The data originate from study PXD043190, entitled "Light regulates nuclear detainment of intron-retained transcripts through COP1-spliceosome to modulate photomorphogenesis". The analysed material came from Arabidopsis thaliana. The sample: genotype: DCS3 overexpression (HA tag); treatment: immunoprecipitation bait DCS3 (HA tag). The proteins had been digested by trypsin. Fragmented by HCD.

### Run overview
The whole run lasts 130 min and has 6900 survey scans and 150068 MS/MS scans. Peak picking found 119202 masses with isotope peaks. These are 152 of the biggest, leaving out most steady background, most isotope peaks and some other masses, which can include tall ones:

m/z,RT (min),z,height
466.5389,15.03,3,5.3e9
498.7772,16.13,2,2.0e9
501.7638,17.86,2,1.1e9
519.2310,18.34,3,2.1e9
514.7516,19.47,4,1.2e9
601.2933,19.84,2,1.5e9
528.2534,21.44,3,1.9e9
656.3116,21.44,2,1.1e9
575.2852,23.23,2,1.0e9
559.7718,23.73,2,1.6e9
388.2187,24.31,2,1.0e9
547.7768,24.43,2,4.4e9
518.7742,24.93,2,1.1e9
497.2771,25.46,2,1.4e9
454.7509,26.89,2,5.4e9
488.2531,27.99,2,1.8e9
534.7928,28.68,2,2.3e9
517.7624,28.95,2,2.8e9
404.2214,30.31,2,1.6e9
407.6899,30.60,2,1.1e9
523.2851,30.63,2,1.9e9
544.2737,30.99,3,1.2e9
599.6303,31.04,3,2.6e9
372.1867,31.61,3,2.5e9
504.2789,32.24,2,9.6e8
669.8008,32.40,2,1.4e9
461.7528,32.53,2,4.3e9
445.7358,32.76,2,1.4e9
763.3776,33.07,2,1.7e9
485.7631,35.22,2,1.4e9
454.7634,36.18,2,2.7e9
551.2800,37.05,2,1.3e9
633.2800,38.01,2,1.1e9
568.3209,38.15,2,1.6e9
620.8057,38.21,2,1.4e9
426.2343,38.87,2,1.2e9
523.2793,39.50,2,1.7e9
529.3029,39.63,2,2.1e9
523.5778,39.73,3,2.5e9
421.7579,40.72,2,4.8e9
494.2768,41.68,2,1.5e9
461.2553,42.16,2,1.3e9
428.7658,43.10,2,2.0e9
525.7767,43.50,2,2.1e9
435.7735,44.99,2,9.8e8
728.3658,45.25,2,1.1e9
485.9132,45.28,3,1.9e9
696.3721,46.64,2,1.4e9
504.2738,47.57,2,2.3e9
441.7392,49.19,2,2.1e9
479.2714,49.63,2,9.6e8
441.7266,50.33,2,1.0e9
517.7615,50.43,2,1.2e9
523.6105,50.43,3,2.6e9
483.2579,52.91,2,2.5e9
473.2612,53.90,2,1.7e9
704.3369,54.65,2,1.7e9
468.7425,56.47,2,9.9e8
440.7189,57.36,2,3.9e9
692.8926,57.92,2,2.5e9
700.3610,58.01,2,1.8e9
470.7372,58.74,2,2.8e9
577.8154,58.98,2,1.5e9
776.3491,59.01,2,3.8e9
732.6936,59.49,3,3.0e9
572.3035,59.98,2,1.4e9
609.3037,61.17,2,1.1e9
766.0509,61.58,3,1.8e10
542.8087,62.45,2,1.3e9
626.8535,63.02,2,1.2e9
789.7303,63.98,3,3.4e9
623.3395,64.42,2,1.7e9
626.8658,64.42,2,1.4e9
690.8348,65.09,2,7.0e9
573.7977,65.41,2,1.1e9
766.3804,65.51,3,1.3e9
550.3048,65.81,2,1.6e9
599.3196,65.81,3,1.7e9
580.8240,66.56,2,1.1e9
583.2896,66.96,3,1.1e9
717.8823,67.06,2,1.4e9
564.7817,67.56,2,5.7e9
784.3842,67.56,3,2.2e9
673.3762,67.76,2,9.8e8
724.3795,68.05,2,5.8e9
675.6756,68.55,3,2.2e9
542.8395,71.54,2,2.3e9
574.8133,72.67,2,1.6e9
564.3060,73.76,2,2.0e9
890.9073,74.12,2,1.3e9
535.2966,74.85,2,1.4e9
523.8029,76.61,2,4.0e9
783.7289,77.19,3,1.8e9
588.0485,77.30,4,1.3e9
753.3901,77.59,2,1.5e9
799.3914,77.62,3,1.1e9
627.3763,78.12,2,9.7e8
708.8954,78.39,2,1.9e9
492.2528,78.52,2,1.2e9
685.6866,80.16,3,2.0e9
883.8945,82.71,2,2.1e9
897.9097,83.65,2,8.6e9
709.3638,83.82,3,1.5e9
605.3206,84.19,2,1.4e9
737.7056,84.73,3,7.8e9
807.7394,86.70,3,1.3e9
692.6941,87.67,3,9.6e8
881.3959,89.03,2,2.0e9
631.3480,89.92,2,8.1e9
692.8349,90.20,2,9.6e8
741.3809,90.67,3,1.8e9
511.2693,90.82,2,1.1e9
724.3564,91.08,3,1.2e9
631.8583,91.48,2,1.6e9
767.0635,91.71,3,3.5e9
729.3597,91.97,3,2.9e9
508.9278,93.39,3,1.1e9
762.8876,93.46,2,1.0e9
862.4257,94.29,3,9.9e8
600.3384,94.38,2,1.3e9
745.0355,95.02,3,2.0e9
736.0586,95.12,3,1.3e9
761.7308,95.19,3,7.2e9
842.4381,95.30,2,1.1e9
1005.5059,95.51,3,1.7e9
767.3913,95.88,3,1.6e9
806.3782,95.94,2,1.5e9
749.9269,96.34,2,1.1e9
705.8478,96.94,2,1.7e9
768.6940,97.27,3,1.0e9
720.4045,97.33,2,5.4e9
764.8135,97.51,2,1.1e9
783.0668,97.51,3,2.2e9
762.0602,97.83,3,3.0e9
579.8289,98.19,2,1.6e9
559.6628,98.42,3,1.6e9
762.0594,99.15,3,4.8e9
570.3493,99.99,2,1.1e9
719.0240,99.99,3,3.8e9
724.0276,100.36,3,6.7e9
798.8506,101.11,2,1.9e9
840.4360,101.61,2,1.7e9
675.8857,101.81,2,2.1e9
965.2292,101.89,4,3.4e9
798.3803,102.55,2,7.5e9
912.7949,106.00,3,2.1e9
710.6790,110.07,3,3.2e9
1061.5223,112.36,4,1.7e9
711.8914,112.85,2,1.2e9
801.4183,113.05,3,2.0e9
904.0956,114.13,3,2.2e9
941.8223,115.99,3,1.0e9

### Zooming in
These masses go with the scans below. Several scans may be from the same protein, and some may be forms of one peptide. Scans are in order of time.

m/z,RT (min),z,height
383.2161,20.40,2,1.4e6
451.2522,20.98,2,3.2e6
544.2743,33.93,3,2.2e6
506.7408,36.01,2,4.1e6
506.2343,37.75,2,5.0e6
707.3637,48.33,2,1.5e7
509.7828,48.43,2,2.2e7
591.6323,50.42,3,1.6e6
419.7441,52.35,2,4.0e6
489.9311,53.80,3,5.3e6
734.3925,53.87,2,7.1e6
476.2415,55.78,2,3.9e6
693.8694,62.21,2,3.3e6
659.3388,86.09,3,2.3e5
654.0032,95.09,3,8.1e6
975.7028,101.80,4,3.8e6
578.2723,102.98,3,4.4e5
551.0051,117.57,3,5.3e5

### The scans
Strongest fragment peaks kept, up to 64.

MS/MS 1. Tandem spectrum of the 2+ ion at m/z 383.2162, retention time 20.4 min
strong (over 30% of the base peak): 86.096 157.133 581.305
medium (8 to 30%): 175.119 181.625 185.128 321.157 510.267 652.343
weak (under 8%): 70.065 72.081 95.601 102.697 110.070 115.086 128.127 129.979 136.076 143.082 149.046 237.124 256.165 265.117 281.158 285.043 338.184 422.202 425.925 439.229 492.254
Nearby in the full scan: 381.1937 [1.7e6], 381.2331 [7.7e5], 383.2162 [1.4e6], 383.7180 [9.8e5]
Labelled peaks: 86.096 Imm-L/I, 581.305 y5, 157.133 a2, 652.343 y6, 510.267 y4, 185.128 b2, 175.119 y1, 321.157 y2-NH3, 136.076 Imm-Y, 439.229 y3, 115.086 int(AA-CO), 237.124 int(TY-CO), 338.184 y2, 492.254 y4-H2O, 422.202 y3-NH3, 265.117 int(TY), 143.082 int(AA), 256.165 b3
Candidate peptides:
1. LAAATYR (confidence 0.99)
Source protein: Starch synthase 1, chloroplastic/amyloplastic (SS1, Q9FNF2)

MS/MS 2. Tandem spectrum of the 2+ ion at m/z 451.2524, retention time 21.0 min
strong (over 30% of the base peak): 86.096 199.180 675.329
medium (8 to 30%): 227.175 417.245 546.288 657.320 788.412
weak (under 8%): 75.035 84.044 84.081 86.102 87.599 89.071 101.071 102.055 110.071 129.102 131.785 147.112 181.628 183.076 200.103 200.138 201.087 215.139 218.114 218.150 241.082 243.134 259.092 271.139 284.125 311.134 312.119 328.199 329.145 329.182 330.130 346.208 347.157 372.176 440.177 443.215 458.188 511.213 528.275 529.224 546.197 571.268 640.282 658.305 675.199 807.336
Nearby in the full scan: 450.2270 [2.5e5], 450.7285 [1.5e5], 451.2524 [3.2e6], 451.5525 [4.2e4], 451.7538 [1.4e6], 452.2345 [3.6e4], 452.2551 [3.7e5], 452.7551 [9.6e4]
Labelled peaks: 86.096 Imm-L/I, 199.180 a2, 675.329 y6, 788.412 y7, 546.288 y5, 417.245 y4, 227.175 b2, 657.320 y6-H2O, 218.150 y2, 200.103 int(AQ), 329.182 y3-NH3, 346.208 y3, 329.145 int(EAQ), 243.134 int(LE), 312.119 int(EEA-H2O), 129.102 y1-H2O, 259.092 int(EE), 215.139 int(LE-CO), 147.112 y1, 328.199 y3-H2O, 330.130 int(EEA), 458.188 int(EEAQ), 443.215 int(LEEA), 101.071 Imm-Q, 372.176 int(LEE), 311.134 int(EAQ-H2O), 241.082 int(EE-H2O), 84.081 Imm-K-NH3, 528.275 y5-H2O, 271.139 int(AQA), 200.138 y2-H2O, 102.055 Imm-E, 201.087 int(EA), 183.076 int(EA-H2O), 658.305 y6-NH3, 84.044 Imm-E-H2O
Candidate peptides:
1. ILEEAQAK (confidence 0.99)
Source protein: hypothetical protein (AT9943_LOCUS16536, A0A7G2F559)

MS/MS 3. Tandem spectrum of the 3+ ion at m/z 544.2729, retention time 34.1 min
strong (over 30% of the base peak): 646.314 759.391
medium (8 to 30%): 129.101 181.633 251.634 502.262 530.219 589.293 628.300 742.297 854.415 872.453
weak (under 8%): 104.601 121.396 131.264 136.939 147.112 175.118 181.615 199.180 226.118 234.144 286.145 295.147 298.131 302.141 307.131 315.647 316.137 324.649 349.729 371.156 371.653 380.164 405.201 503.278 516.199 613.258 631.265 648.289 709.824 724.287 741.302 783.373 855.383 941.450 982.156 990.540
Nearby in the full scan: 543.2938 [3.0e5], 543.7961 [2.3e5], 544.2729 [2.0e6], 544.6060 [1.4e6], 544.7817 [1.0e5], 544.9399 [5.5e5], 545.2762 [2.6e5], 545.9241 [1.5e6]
Labelled peaks: 646.314 y6, 759.391 y7, 502.262 y4, 589.293 y5, 628.300 y6-H2O, 742.297 b7-NH3, 251.634 y4^2+, 530.219 b5, 855.383 b8-NH3, 380.164 b7^2+, 175.118 y1, 316.137 b6^2+, 631.265 b6, 286.145 y5-H2O^2+, 226.118 b2-H2O, 371.156 b7-H2O^2+, 307.131 b6-H2O^2+, 613.258 b6-H2O, 371.653 b7-NH3^2+, 295.147 y5^2+
Candidate peptides:
1. DKDGNTQILGSPTER (confidence 0.99)
Source protein: Calcium-transporting ATPase 4, plasma membrane-type (ACA4, O22218)

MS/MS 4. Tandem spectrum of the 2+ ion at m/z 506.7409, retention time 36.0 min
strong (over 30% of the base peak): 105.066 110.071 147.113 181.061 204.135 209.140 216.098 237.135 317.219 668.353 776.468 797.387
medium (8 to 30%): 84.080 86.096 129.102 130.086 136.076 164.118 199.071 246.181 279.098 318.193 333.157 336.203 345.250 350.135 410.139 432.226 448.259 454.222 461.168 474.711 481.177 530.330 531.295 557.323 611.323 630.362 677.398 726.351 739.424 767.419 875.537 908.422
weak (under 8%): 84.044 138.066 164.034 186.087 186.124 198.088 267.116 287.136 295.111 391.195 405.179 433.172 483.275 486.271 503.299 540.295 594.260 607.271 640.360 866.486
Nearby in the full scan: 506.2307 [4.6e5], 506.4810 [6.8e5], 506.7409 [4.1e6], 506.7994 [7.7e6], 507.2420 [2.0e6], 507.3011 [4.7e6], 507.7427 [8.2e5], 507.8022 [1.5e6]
Labelled peaks: 797.387 y7, 216.098 b2, 317.219 y3, 204.135 y2, 147.113 y1, 350.135 int(ADY), 611.323 y5, 129.102 y1-H2O, 136.076 Imm-Y, 448.259 y4, 726.351 y6, 130.086 y1-NH3, 908.422 y8-NH3, 481.177 int(ADYM), 84.080 Imm-K-NH3, 86.096 Imm-L/I, 454.222 y8-H2O^2+, 410.139 int(DYM), 199.071 b2-NH3, 84.044 Imm-Q-NH3, 186.124 y2-H2O, 287.136 b3, 198.088 b2-H2O
Candidate peptides:
1. SQADYMLGK (confidence 0.99)
Source protein: Endoglucanase 10 (At1g75680, Q8LCP6) (or a close relative)
Probable second peptide in the scan: HVVFGQVVK [z=2] - 237.135 b2, 246.181 y2, 336.203 b3, 345.250 y3, 483.275 b4, 530.330 y5, 540.295 b5, 668.353 b6, 677.398 y6, 767.419 b7, 776.468 y7, 866.486 b8, 875.537 y8

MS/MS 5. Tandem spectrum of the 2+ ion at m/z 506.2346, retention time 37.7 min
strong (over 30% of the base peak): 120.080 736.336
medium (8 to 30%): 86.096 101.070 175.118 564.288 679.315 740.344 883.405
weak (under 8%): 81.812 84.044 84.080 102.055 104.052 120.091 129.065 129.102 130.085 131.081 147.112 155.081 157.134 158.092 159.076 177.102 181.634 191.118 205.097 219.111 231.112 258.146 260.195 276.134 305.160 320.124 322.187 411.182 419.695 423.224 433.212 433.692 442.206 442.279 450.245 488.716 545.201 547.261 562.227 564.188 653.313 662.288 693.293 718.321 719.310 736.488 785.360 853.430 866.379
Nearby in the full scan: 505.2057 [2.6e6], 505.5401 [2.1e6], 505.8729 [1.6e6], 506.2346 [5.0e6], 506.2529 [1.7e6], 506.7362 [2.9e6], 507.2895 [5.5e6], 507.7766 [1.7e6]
Labelled peaks: 120.080 Imm-F, 736.336 y6, 564.288 y4, 679.315 y5, 883.405 y7, 101.070 a2, 175.118 y1, 442.206 y7^2+, 322.187 y2, 205.097 int(FG), 719.310 y6-NH3, 129.065 b2, 177.102 int(FG-CO), 450.245 y3, 320.124 int(FGD), 191.118 int(AF-CO), 547.261 y4-NH3, 305.160 y2-NH3, 718.321 y6-H2O, 276.134 b3, 662.288 y5-NH3, 433.692 y7-NH3^2+, 158.092 y1-NH3, 562.227 b6, 545.201 b6-NH3, 866.379 y7-NH3, 84.044 Imm-Q-NH3, 219.111 int(AF)
Candidate peptides:
1. GAFGDNQFR (confidence 0.99)
Source protein: Starch synthase 1, chloroplastic/amyloplastic (SS1, Q9FNF2)

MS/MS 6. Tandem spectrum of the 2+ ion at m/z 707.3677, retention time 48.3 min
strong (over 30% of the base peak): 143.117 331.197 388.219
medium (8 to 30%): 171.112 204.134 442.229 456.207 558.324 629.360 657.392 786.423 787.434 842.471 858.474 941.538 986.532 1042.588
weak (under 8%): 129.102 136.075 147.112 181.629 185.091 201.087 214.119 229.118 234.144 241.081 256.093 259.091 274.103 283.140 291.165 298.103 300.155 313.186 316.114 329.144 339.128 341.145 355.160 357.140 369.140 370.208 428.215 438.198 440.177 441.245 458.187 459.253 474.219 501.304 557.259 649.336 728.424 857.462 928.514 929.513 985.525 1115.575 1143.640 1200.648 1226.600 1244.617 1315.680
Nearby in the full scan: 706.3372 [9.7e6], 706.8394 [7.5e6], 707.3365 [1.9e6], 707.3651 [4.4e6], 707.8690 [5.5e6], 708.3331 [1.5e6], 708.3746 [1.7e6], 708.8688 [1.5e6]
Labelled peaks: 388.219 y4, 143.117 a2, 171.112 b2, 558.324 y6, 657.392 y7, 204.134 y2, 786.423 y8, 370.208 y4-H2O, 985.525 y11, 300.155 b3, 857.462 y9, 259.091 int(EE), 291.165 y3, 147.112 y1, 329.144 int(EGAA), 229.118 int(VE), 298.103 int(EEG-H2O), 129.102 y1-H2O, 557.259 b6, 316.114 int(EEG), 241.081 int(EE-H2O), 1226.600 y13-NH3, 185.091 int(PS), 201.087 int(AE), 501.304 y5, 928.514 y10
Candidate peptides:
1. AVEEGAAEVGIPSGK (confidence 0.90)
Source protein: Starch synthase 1, chloroplastic/amyloplastic (SS1, Q9FNF2)

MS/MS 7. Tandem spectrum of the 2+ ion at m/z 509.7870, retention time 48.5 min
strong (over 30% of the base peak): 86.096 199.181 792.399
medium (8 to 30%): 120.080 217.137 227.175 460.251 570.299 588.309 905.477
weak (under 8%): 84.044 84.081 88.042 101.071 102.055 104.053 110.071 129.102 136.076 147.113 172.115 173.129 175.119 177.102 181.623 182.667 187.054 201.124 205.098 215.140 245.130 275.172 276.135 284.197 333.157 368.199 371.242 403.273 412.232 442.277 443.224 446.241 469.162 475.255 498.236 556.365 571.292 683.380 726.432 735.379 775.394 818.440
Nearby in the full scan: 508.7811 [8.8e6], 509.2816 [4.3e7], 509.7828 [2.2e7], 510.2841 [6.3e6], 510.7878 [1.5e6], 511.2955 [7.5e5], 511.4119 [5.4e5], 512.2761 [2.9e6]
Labelled peaks: 792.399 y7, 86.096 Imm-L/I, 199.181 a2, 460.251 y4, 588.309 y5, 905.477 y8, 570.299 y5-H2O, 227.175 b2, 120.080 Imm-F, 175.119 y1, 284.197 b3, 735.379 y6, 443.224 y4-NH3, 101.071 Imm-Q, 84.044 Imm-Q-NH3, 205.098 int(GF), 177.102 int(GF-CO), 333.157 int(GFQ), 446.241 int(IGFQ), 276.135 int(FQ)
Candidate peptides:
1. IIGFQPTSR (confidence 0.98)
Source protein: Deneddylase (ANU10, Q84TH8)

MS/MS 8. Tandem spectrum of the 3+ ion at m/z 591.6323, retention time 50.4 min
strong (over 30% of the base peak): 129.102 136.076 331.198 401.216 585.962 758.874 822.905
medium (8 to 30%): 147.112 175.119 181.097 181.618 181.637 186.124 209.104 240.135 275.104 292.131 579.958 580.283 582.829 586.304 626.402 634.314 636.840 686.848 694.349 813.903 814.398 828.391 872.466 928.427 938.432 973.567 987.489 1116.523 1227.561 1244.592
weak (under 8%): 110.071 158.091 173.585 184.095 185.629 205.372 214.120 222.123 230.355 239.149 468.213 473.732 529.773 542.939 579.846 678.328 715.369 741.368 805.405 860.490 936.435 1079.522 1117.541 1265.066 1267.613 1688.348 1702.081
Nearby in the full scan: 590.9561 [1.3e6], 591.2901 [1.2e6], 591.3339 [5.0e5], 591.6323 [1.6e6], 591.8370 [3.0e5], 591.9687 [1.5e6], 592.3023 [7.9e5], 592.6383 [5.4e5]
Labelled peaks: 401.216 y3, 822.905 y13^2+, 758.874 y12^2+, 585.962 prec-NH3^3+, 175.119 y1, 814.398 y13-NH3^2+, 636.840 y10^2+, 694.349 y11^2+, 686.848 b11^2+, 928.427 y7-NH3, 240.135 b2-NH3, 813.903 y13-H2O^2+, 715.369 b6, 529.773 y8^2+, 239.149 b2-H2O, 678.328 b11-NH3^2+, 158.091 y1-NH3
Candidate peptides:
1. KQEDTIISWRDPER (confidence 0.98)
Source protein: Binding protein (SMEK1, F4JC31)

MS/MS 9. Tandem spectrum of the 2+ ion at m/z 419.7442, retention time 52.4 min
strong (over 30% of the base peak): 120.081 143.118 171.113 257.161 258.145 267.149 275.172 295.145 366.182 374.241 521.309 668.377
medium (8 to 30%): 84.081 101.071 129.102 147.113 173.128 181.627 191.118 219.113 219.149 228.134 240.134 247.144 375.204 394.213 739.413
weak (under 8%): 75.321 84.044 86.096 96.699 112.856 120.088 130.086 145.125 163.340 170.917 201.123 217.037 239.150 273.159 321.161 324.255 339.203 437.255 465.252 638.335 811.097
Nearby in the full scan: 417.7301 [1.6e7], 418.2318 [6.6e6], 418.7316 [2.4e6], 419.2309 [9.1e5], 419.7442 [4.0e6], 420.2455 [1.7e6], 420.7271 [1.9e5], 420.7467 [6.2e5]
Labelled peaks: 120.081 Imm-F, 143.118 a2, 258.145 y2-NH3, 295.145 int(FF), 374.241 y3, 366.182 int(AFF), 171.113 b2, 521.309 y4, 275.172 y2, 267.149 int(FF-CO), 257.161 y2-H2O, 668.377 y5, 739.413 y6, 228.134 int(VQ), 129.102 y1-H2O, 219.113 int(AF), 147.113 y1, 219.149 int(FV-CO), 191.118 int(AF-CO), 101.071 Imm-Q, 375.204 int(FVQ), 247.144 int(FV), 394.213 int(FFV), 84.081 Imm-K-NH3, 130.086 y1-NH3, 84.044 Imm-Q-NH3, 465.252 b4, 437.255 a4
Candidate peptides:
1. VAFFVQK (confidence 0.99)
Source protein: Calcium-transporting ATPase 4, plasma membrane-type (ACA4, O22218)

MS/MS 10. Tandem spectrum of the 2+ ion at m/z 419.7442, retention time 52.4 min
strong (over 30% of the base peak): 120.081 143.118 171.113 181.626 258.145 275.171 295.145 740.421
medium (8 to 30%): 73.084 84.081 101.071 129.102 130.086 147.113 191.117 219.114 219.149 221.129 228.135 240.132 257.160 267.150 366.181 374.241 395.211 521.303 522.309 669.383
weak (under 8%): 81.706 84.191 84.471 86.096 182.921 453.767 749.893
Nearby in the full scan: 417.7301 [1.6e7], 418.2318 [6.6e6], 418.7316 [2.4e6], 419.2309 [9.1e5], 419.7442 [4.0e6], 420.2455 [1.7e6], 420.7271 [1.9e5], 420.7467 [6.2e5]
Same precursor as scan 9 and at about the same time. Recurring here: scan 9's b2, y1, y2, y3 and y4.
Labelled peaks: 120.081 Imm-F, 143.118 a2, 258.145 y2-NH3, 171.113 b2, 295.145 int(FF), 275.171 y2, 374.241 y3, 366.181 int(AFF), 257.160 y2-H2O, 267.150 int(FF-CO), 129.102 y1-H2O, 219.114 int(AF), 228.135 int(VQ), 147.113 y1, 191.117 int(AF-CO), 521.303 y4, 101.071 Imm-Q, 130.086 y1-NH3, 84.081 Imm-K-NH3
Candidate peptides:
1. VAFFVQK (confidence 0.98)
Source protein: Calcium-transporting ATPase 4, plasma membrane-type (ACA4, O22218)

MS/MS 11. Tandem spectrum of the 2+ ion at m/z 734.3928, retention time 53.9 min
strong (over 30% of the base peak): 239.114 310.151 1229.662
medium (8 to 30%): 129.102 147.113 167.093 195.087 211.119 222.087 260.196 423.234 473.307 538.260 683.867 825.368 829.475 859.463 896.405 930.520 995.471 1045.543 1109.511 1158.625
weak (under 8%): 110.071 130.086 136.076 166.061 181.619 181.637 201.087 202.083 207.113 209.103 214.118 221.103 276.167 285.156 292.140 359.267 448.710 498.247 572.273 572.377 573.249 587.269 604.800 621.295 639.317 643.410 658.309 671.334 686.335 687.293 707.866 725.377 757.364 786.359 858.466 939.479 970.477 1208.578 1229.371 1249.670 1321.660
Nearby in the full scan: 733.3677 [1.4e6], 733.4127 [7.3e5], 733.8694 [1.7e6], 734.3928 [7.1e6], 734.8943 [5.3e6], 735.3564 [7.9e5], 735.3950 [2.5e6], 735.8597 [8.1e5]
Labelled peaks: 239.114 b2, 310.151 b3, 1229.662 y12, 1158.625 y11, 1045.543 y10, 930.520 y9, 896.405 b9, 473.307 y4, 683.867 y13^2+, 1109.511 b11, 260.196 y2, 129.102 y1-H2O, 538.260 b5, 995.471 b10, 829.475 y8, 211.119 a2, 423.234 b4, 147.113 y1, 825.368 b8, 1208.578 b12, 643.410 y6, 448.710 b9^2+, 110.071 Imm-H, 572.377 y5, 725.377 prec-H2O^2+, 292.140 b3-H2O, 604.800 b12^2+, 209.103 int(HA), 201.087 int(EA), 130.086 y1-NH3, 359.267 y3, 221.103 b2-H2O, 214.118 int(VN), 639.317 b6, 498.247 b10^2+, 621.295 b6-H2O, 285.156 int(AVN), 1321.660 b13
Candidate peptides:
1. THALDTGEAVNVLK (confidence 0.99)
Source protein: Starch synthase 1, chloroplastic/amyloplastic (SS1, Q9FNF2)

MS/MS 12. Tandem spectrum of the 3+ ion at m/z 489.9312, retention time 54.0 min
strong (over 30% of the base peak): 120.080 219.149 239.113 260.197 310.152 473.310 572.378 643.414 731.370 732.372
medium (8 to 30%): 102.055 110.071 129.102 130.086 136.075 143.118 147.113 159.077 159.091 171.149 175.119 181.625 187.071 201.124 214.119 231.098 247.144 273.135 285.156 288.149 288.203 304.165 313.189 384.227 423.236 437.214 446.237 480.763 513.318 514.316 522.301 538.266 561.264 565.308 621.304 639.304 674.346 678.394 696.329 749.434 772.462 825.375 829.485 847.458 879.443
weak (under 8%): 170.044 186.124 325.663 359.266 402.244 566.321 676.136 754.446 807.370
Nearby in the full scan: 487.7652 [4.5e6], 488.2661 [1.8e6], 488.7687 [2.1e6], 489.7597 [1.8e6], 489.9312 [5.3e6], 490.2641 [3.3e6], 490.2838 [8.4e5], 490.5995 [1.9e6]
Same neutral mass as scan 11, at another charge and at about the same time. The peaks in common include that scan's b8, y1, y2, y3, y4, y5, y6 and y8.
Labelled peaks: 643.414 y6, 260.197 y2, 572.378 y5, 239.113 b2, 473.310 y4, 310.152 b3, 538.266 b5, 825.375 b8, 285.156 int(AVN), 696.329 b7, 147.113 y1, 102.055 Imm-E, 423.236 b4, 384.227 int(AVNV), 313.189 int(VNV), 829.485 y8, 621.304 b6-H2O, 437.214 int(HALD), 130.086 y1-NH3, 129.102 y1-H2O, 639.304 b6, 772.462 y7, 110.071 Imm-H, 807.370 b8-H2O, 754.446 y7-H2O, 359.266 y3
Candidate peptides:
1. THALDTGEAVNVLK (confidence 0.99)
Source protein: Starch synthase 1, chloroplastic/amyloplastic (SS1, Q9FNF2)

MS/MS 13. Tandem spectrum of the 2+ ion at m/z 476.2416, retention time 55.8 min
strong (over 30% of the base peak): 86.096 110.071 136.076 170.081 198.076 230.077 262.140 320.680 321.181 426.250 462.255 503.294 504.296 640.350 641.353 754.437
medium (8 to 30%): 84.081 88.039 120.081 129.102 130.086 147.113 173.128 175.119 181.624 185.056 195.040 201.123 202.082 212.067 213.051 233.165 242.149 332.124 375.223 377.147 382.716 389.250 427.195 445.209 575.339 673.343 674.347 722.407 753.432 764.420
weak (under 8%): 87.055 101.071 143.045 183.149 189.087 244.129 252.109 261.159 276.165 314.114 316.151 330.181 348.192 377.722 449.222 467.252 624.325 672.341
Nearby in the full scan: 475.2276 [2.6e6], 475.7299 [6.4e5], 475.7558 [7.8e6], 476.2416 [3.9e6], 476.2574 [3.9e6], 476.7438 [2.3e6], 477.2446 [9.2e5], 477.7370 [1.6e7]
Labelled peaks: 462.255 y4, 262.140 y2, 230.077 b2, 86.096 Imm-L/I, 575.339 y5, 120.081 Imm-F, 147.113 y1, 722.407 y6, 129.102 y1-H2O, 88.039 a1, 213.051 b2-NH3, 84.081 Imm-K-NH3, 202.082 a2, 375.223 y3, 130.086 y1-NH3, 212.067 b2-H2O, 377.147 b3, 316.151 int(SID), 330.181 int(FIS-H2O), 87.055 Imm-N, 348.192 int(FIS), 672.341 b6-H2O, 244.129 y2-H2O
Candidate peptides:
1. DNFISIDK (confidence 0.99)
Source protein: Exocyst complex component SEC6 (SEC6, Q94AI6)

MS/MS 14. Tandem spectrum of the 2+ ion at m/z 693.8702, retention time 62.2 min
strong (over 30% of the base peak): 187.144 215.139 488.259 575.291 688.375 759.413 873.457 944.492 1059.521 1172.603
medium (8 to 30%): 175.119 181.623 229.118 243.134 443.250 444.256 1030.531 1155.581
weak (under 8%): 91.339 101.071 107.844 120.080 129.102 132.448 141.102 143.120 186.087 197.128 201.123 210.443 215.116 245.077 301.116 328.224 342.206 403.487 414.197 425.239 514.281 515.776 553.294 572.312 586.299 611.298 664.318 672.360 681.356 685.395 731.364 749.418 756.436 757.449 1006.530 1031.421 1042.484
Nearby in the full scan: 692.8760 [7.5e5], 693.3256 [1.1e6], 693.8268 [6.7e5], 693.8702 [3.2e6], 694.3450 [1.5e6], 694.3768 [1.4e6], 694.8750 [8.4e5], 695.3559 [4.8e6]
Labelled peaks: 187.144 a2, 1059.521 y11, 215.139 b2, 575.291 y6, 688.375 y7, 873.457 y9, 944.492 y10, 1172.603 y12, 759.413 y8, 488.259 y5, 229.118 int(LD), 175.119 y1, 443.250 b4, 1155.581 y12-NH3, 1042.484 y11-NH3, 201.123 int(LS), 328.224 b3, 414.197 int(LDAN), 301.116 int(DAN), 197.128 b2-H2O, 681.356 b7-H2O, 425.239 b4-H2O, 101.071 Imm-Q, 186.087 int(AN)
Candidate peptides:
1. TLLDANALSGGAQR (confidence 0.99)
Source protein: Binding protein (SMEK1, F4JC31)

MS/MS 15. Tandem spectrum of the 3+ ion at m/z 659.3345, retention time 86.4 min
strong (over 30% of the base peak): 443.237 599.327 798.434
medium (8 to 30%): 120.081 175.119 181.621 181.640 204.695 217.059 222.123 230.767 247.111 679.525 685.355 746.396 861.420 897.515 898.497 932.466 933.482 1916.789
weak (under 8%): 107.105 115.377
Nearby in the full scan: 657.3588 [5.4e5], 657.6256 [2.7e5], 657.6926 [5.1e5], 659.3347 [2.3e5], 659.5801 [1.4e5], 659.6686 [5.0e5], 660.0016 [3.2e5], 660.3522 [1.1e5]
Labelled peaks: 443.237 y4, 798.434 b7, 599.327 y6, 746.396 y7, 222.123 y4^2+, 932.466 y9, 175.119 y1, 897.515 b8, 685.355 b6, 861.420 y8, 120.081 Imm-F, 247.111 int(VM(ox))
Candidate peptides:
1. KEAIDQIVM(ox)ADFGVPGNR (confidence 0.99)
Source protein: Starch synthase 1, chloroplastic/amyloplastic (SS1, Q9FNF2)

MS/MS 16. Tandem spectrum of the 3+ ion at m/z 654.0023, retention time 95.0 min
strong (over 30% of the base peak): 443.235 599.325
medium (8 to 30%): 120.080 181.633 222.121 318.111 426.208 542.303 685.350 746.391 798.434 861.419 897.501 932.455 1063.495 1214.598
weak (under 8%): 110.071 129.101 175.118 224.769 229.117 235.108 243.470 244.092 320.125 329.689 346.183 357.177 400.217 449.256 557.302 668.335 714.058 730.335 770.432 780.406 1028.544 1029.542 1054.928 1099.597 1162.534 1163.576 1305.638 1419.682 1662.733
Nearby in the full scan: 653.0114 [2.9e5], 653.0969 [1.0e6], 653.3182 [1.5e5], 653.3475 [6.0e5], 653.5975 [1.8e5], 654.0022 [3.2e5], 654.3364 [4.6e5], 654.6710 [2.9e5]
Against scan 15, the neutral mass is about 16.00 Da lighter. The peaks in common include scan 15's b8, y1, y4, y4^2+, y6, y7, y8 and y9.
Labelled peaks: 443.235 y4, 599.325 y6, 798.434 b7, 897.501 b8, 120.080 Imm-F, 746.391 y7, 861.419 y8, 685.350 b6, 1063.495 y10, 222.121 y4^2+, 932.455 y9, 426.208 y4-NH3, 1214.598 b11, 542.303 y5, 318.111 int(MAD), 346.183 y3, 244.092 int(DQ), 175.118 y1, 1029.542 b9 13C, 1028.544 b9, 320.125 int(DFG), 357.177 int(IDQ), 449.256 b8^2+, 229.117 int(ID)
Candidate peptides:
1. KEAIDQIVMADFGVPGNR (confidence 0.99)
Source protein: Starch synthase 1, chloroplastic/amyloplastic (SS1, Q9FNF2)

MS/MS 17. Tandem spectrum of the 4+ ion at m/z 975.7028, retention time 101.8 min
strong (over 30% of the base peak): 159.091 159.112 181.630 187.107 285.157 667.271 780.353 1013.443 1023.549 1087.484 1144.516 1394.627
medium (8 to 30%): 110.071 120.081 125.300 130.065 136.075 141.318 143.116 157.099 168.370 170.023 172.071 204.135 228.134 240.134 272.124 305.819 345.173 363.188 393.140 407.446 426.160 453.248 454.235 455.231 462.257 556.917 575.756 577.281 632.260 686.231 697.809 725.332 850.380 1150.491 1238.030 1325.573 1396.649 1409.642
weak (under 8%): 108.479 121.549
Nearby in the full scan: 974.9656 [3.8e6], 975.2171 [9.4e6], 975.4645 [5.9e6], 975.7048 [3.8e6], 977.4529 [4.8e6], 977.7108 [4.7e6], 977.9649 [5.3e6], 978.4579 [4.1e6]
Labelled peaks: 1394.627 y12, 1087.484 y19^2+, 159.091 Imm-W, 159.112 a2, 187.107 b2, 285.157 int(ING), 667.271 int(PSTDEH), 1013.443 y9, 1144.516 y20^2+, 110.071 Imm-H, 363.188 y3, 850.380 y8, 462.257 y4, 577.281 y5, 228.134 int(IN), 454.235 b5-NH3, 725.332 y19^3+, 1150.491 y10, 172.071 int(NG), 575.756 y10^2+, 697.809 y12^2+, 136.075 Imm-Y, 120.081 Imm-F, 453.248 b5-H2O, 345.173 y3-H2O
Candidate peptides:
1. SVINGITNGINVDEWNPSTDEHIPFHYSADDVSEK (confidence 0.90)
Source protein: Starch synthase 1, chloroplastic/amyloplastic (SS1, Q9FNF2)

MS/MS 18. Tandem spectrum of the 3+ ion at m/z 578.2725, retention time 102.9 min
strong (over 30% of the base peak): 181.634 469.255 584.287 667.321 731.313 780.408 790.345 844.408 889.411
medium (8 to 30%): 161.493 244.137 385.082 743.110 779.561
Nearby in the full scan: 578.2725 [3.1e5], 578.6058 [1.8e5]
Labelled peaks: 790.345 b6, 731.313 y5, 889.411 b7, 667.321 y5-CH4SO, 584.287 y4, 780.408 y6-CH4SO, 469.255 y3, 844.408 y6
Candidate peptides:
1. M(ox)RLDEEVLM(ox)DFFR (confidence 0.90)
Source protein: Exocyst complex component SEC6 (SEC6, Q94AI6)

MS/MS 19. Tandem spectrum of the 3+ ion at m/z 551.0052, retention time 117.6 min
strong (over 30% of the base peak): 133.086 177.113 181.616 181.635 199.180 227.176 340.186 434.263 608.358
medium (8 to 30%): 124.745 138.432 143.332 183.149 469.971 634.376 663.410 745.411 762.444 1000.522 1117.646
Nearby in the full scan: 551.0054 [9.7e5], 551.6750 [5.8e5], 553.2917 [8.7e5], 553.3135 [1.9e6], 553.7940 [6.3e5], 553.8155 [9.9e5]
Labelled peaks: 199.180 a2, 340.186 int(LPE), 227.176 b2, 434.263 y4, 762.444 y7, 634.376 y6, 663.410 b6, 745.411 y7-NH3, 1117.646 y10
Candidate peptides:
1. LLPLPELLQSISSIK (confidence 0.90)
Source protein: Exocyst complex component SEC6 (SEC6, Q94AI6)

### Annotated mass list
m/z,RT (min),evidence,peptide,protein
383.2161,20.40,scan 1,LAAATYR,SS1
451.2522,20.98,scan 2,ILEEAQAK,hypothetical protein (A0A7G2F559)
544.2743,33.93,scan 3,DKDGNTQILGSPTER,ACA4
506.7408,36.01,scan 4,SQADYMLGK,At1g75680 (or a close relative)
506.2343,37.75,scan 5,GAFGDNQFR,SS1
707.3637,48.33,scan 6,AVEEGAAEVGIPSGK,SS1
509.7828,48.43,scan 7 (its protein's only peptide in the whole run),IIGFQPTSR,ANU10 (rests on one peptide)
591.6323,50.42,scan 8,KQEDTIISWRDPER,SMEK1
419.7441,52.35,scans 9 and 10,VAFFVQK,ACA4
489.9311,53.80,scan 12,THALDTGEAVNVLK,SS1
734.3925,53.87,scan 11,THALDTGEAVNVLK,SS1
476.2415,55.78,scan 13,DNFISIDK,SEC6
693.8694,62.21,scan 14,TLLDANALSGGAQR,SMEK1
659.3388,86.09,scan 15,KEAIDQIVM(ox)ADFGVPGNR,SS1
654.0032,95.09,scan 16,KEAIDQIVMADFGVPGNR,SS1
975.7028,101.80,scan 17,SVINGITNGINVDEWNPSTDEHIPFHYSADDVSEK,SS1
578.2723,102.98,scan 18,M(ox)RLDEEVLM(ox)DFFR,SEC6
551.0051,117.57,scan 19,LLPLPELLQSISSIK,SEC6

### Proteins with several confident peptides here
- Scans 1, 5, 6, 11, 12, 15, 16 and 17: 6 peptides of Starch synthase 1, chloroplastic/amyloplastic (SS1, Q9FNF2). These scans cover residues 105-137, 248-256, 354-367, 405-439 and 604-610 of its 652 residues.
- Scans 3, 9 and 10: 2 peptides of Calcium-transporting ATPase 4, plasma membrane-type (ACA4, O22218). These scans cover residues 62-68 and 510-524 of its 1030 residues.
- Scans 8 and 14: 2 peptides of Binding protein (SMEK1, F4JC31). These scans cover residues 73-86 and 454-467 of its 886 residues.
- Scans 13, 18 and 19: 3 peptides of Exocyst complex component SEC6 (SEC6, Q94AI6). These scans cover residues 21-35, 79-86 and 631-643 of its 752 residues.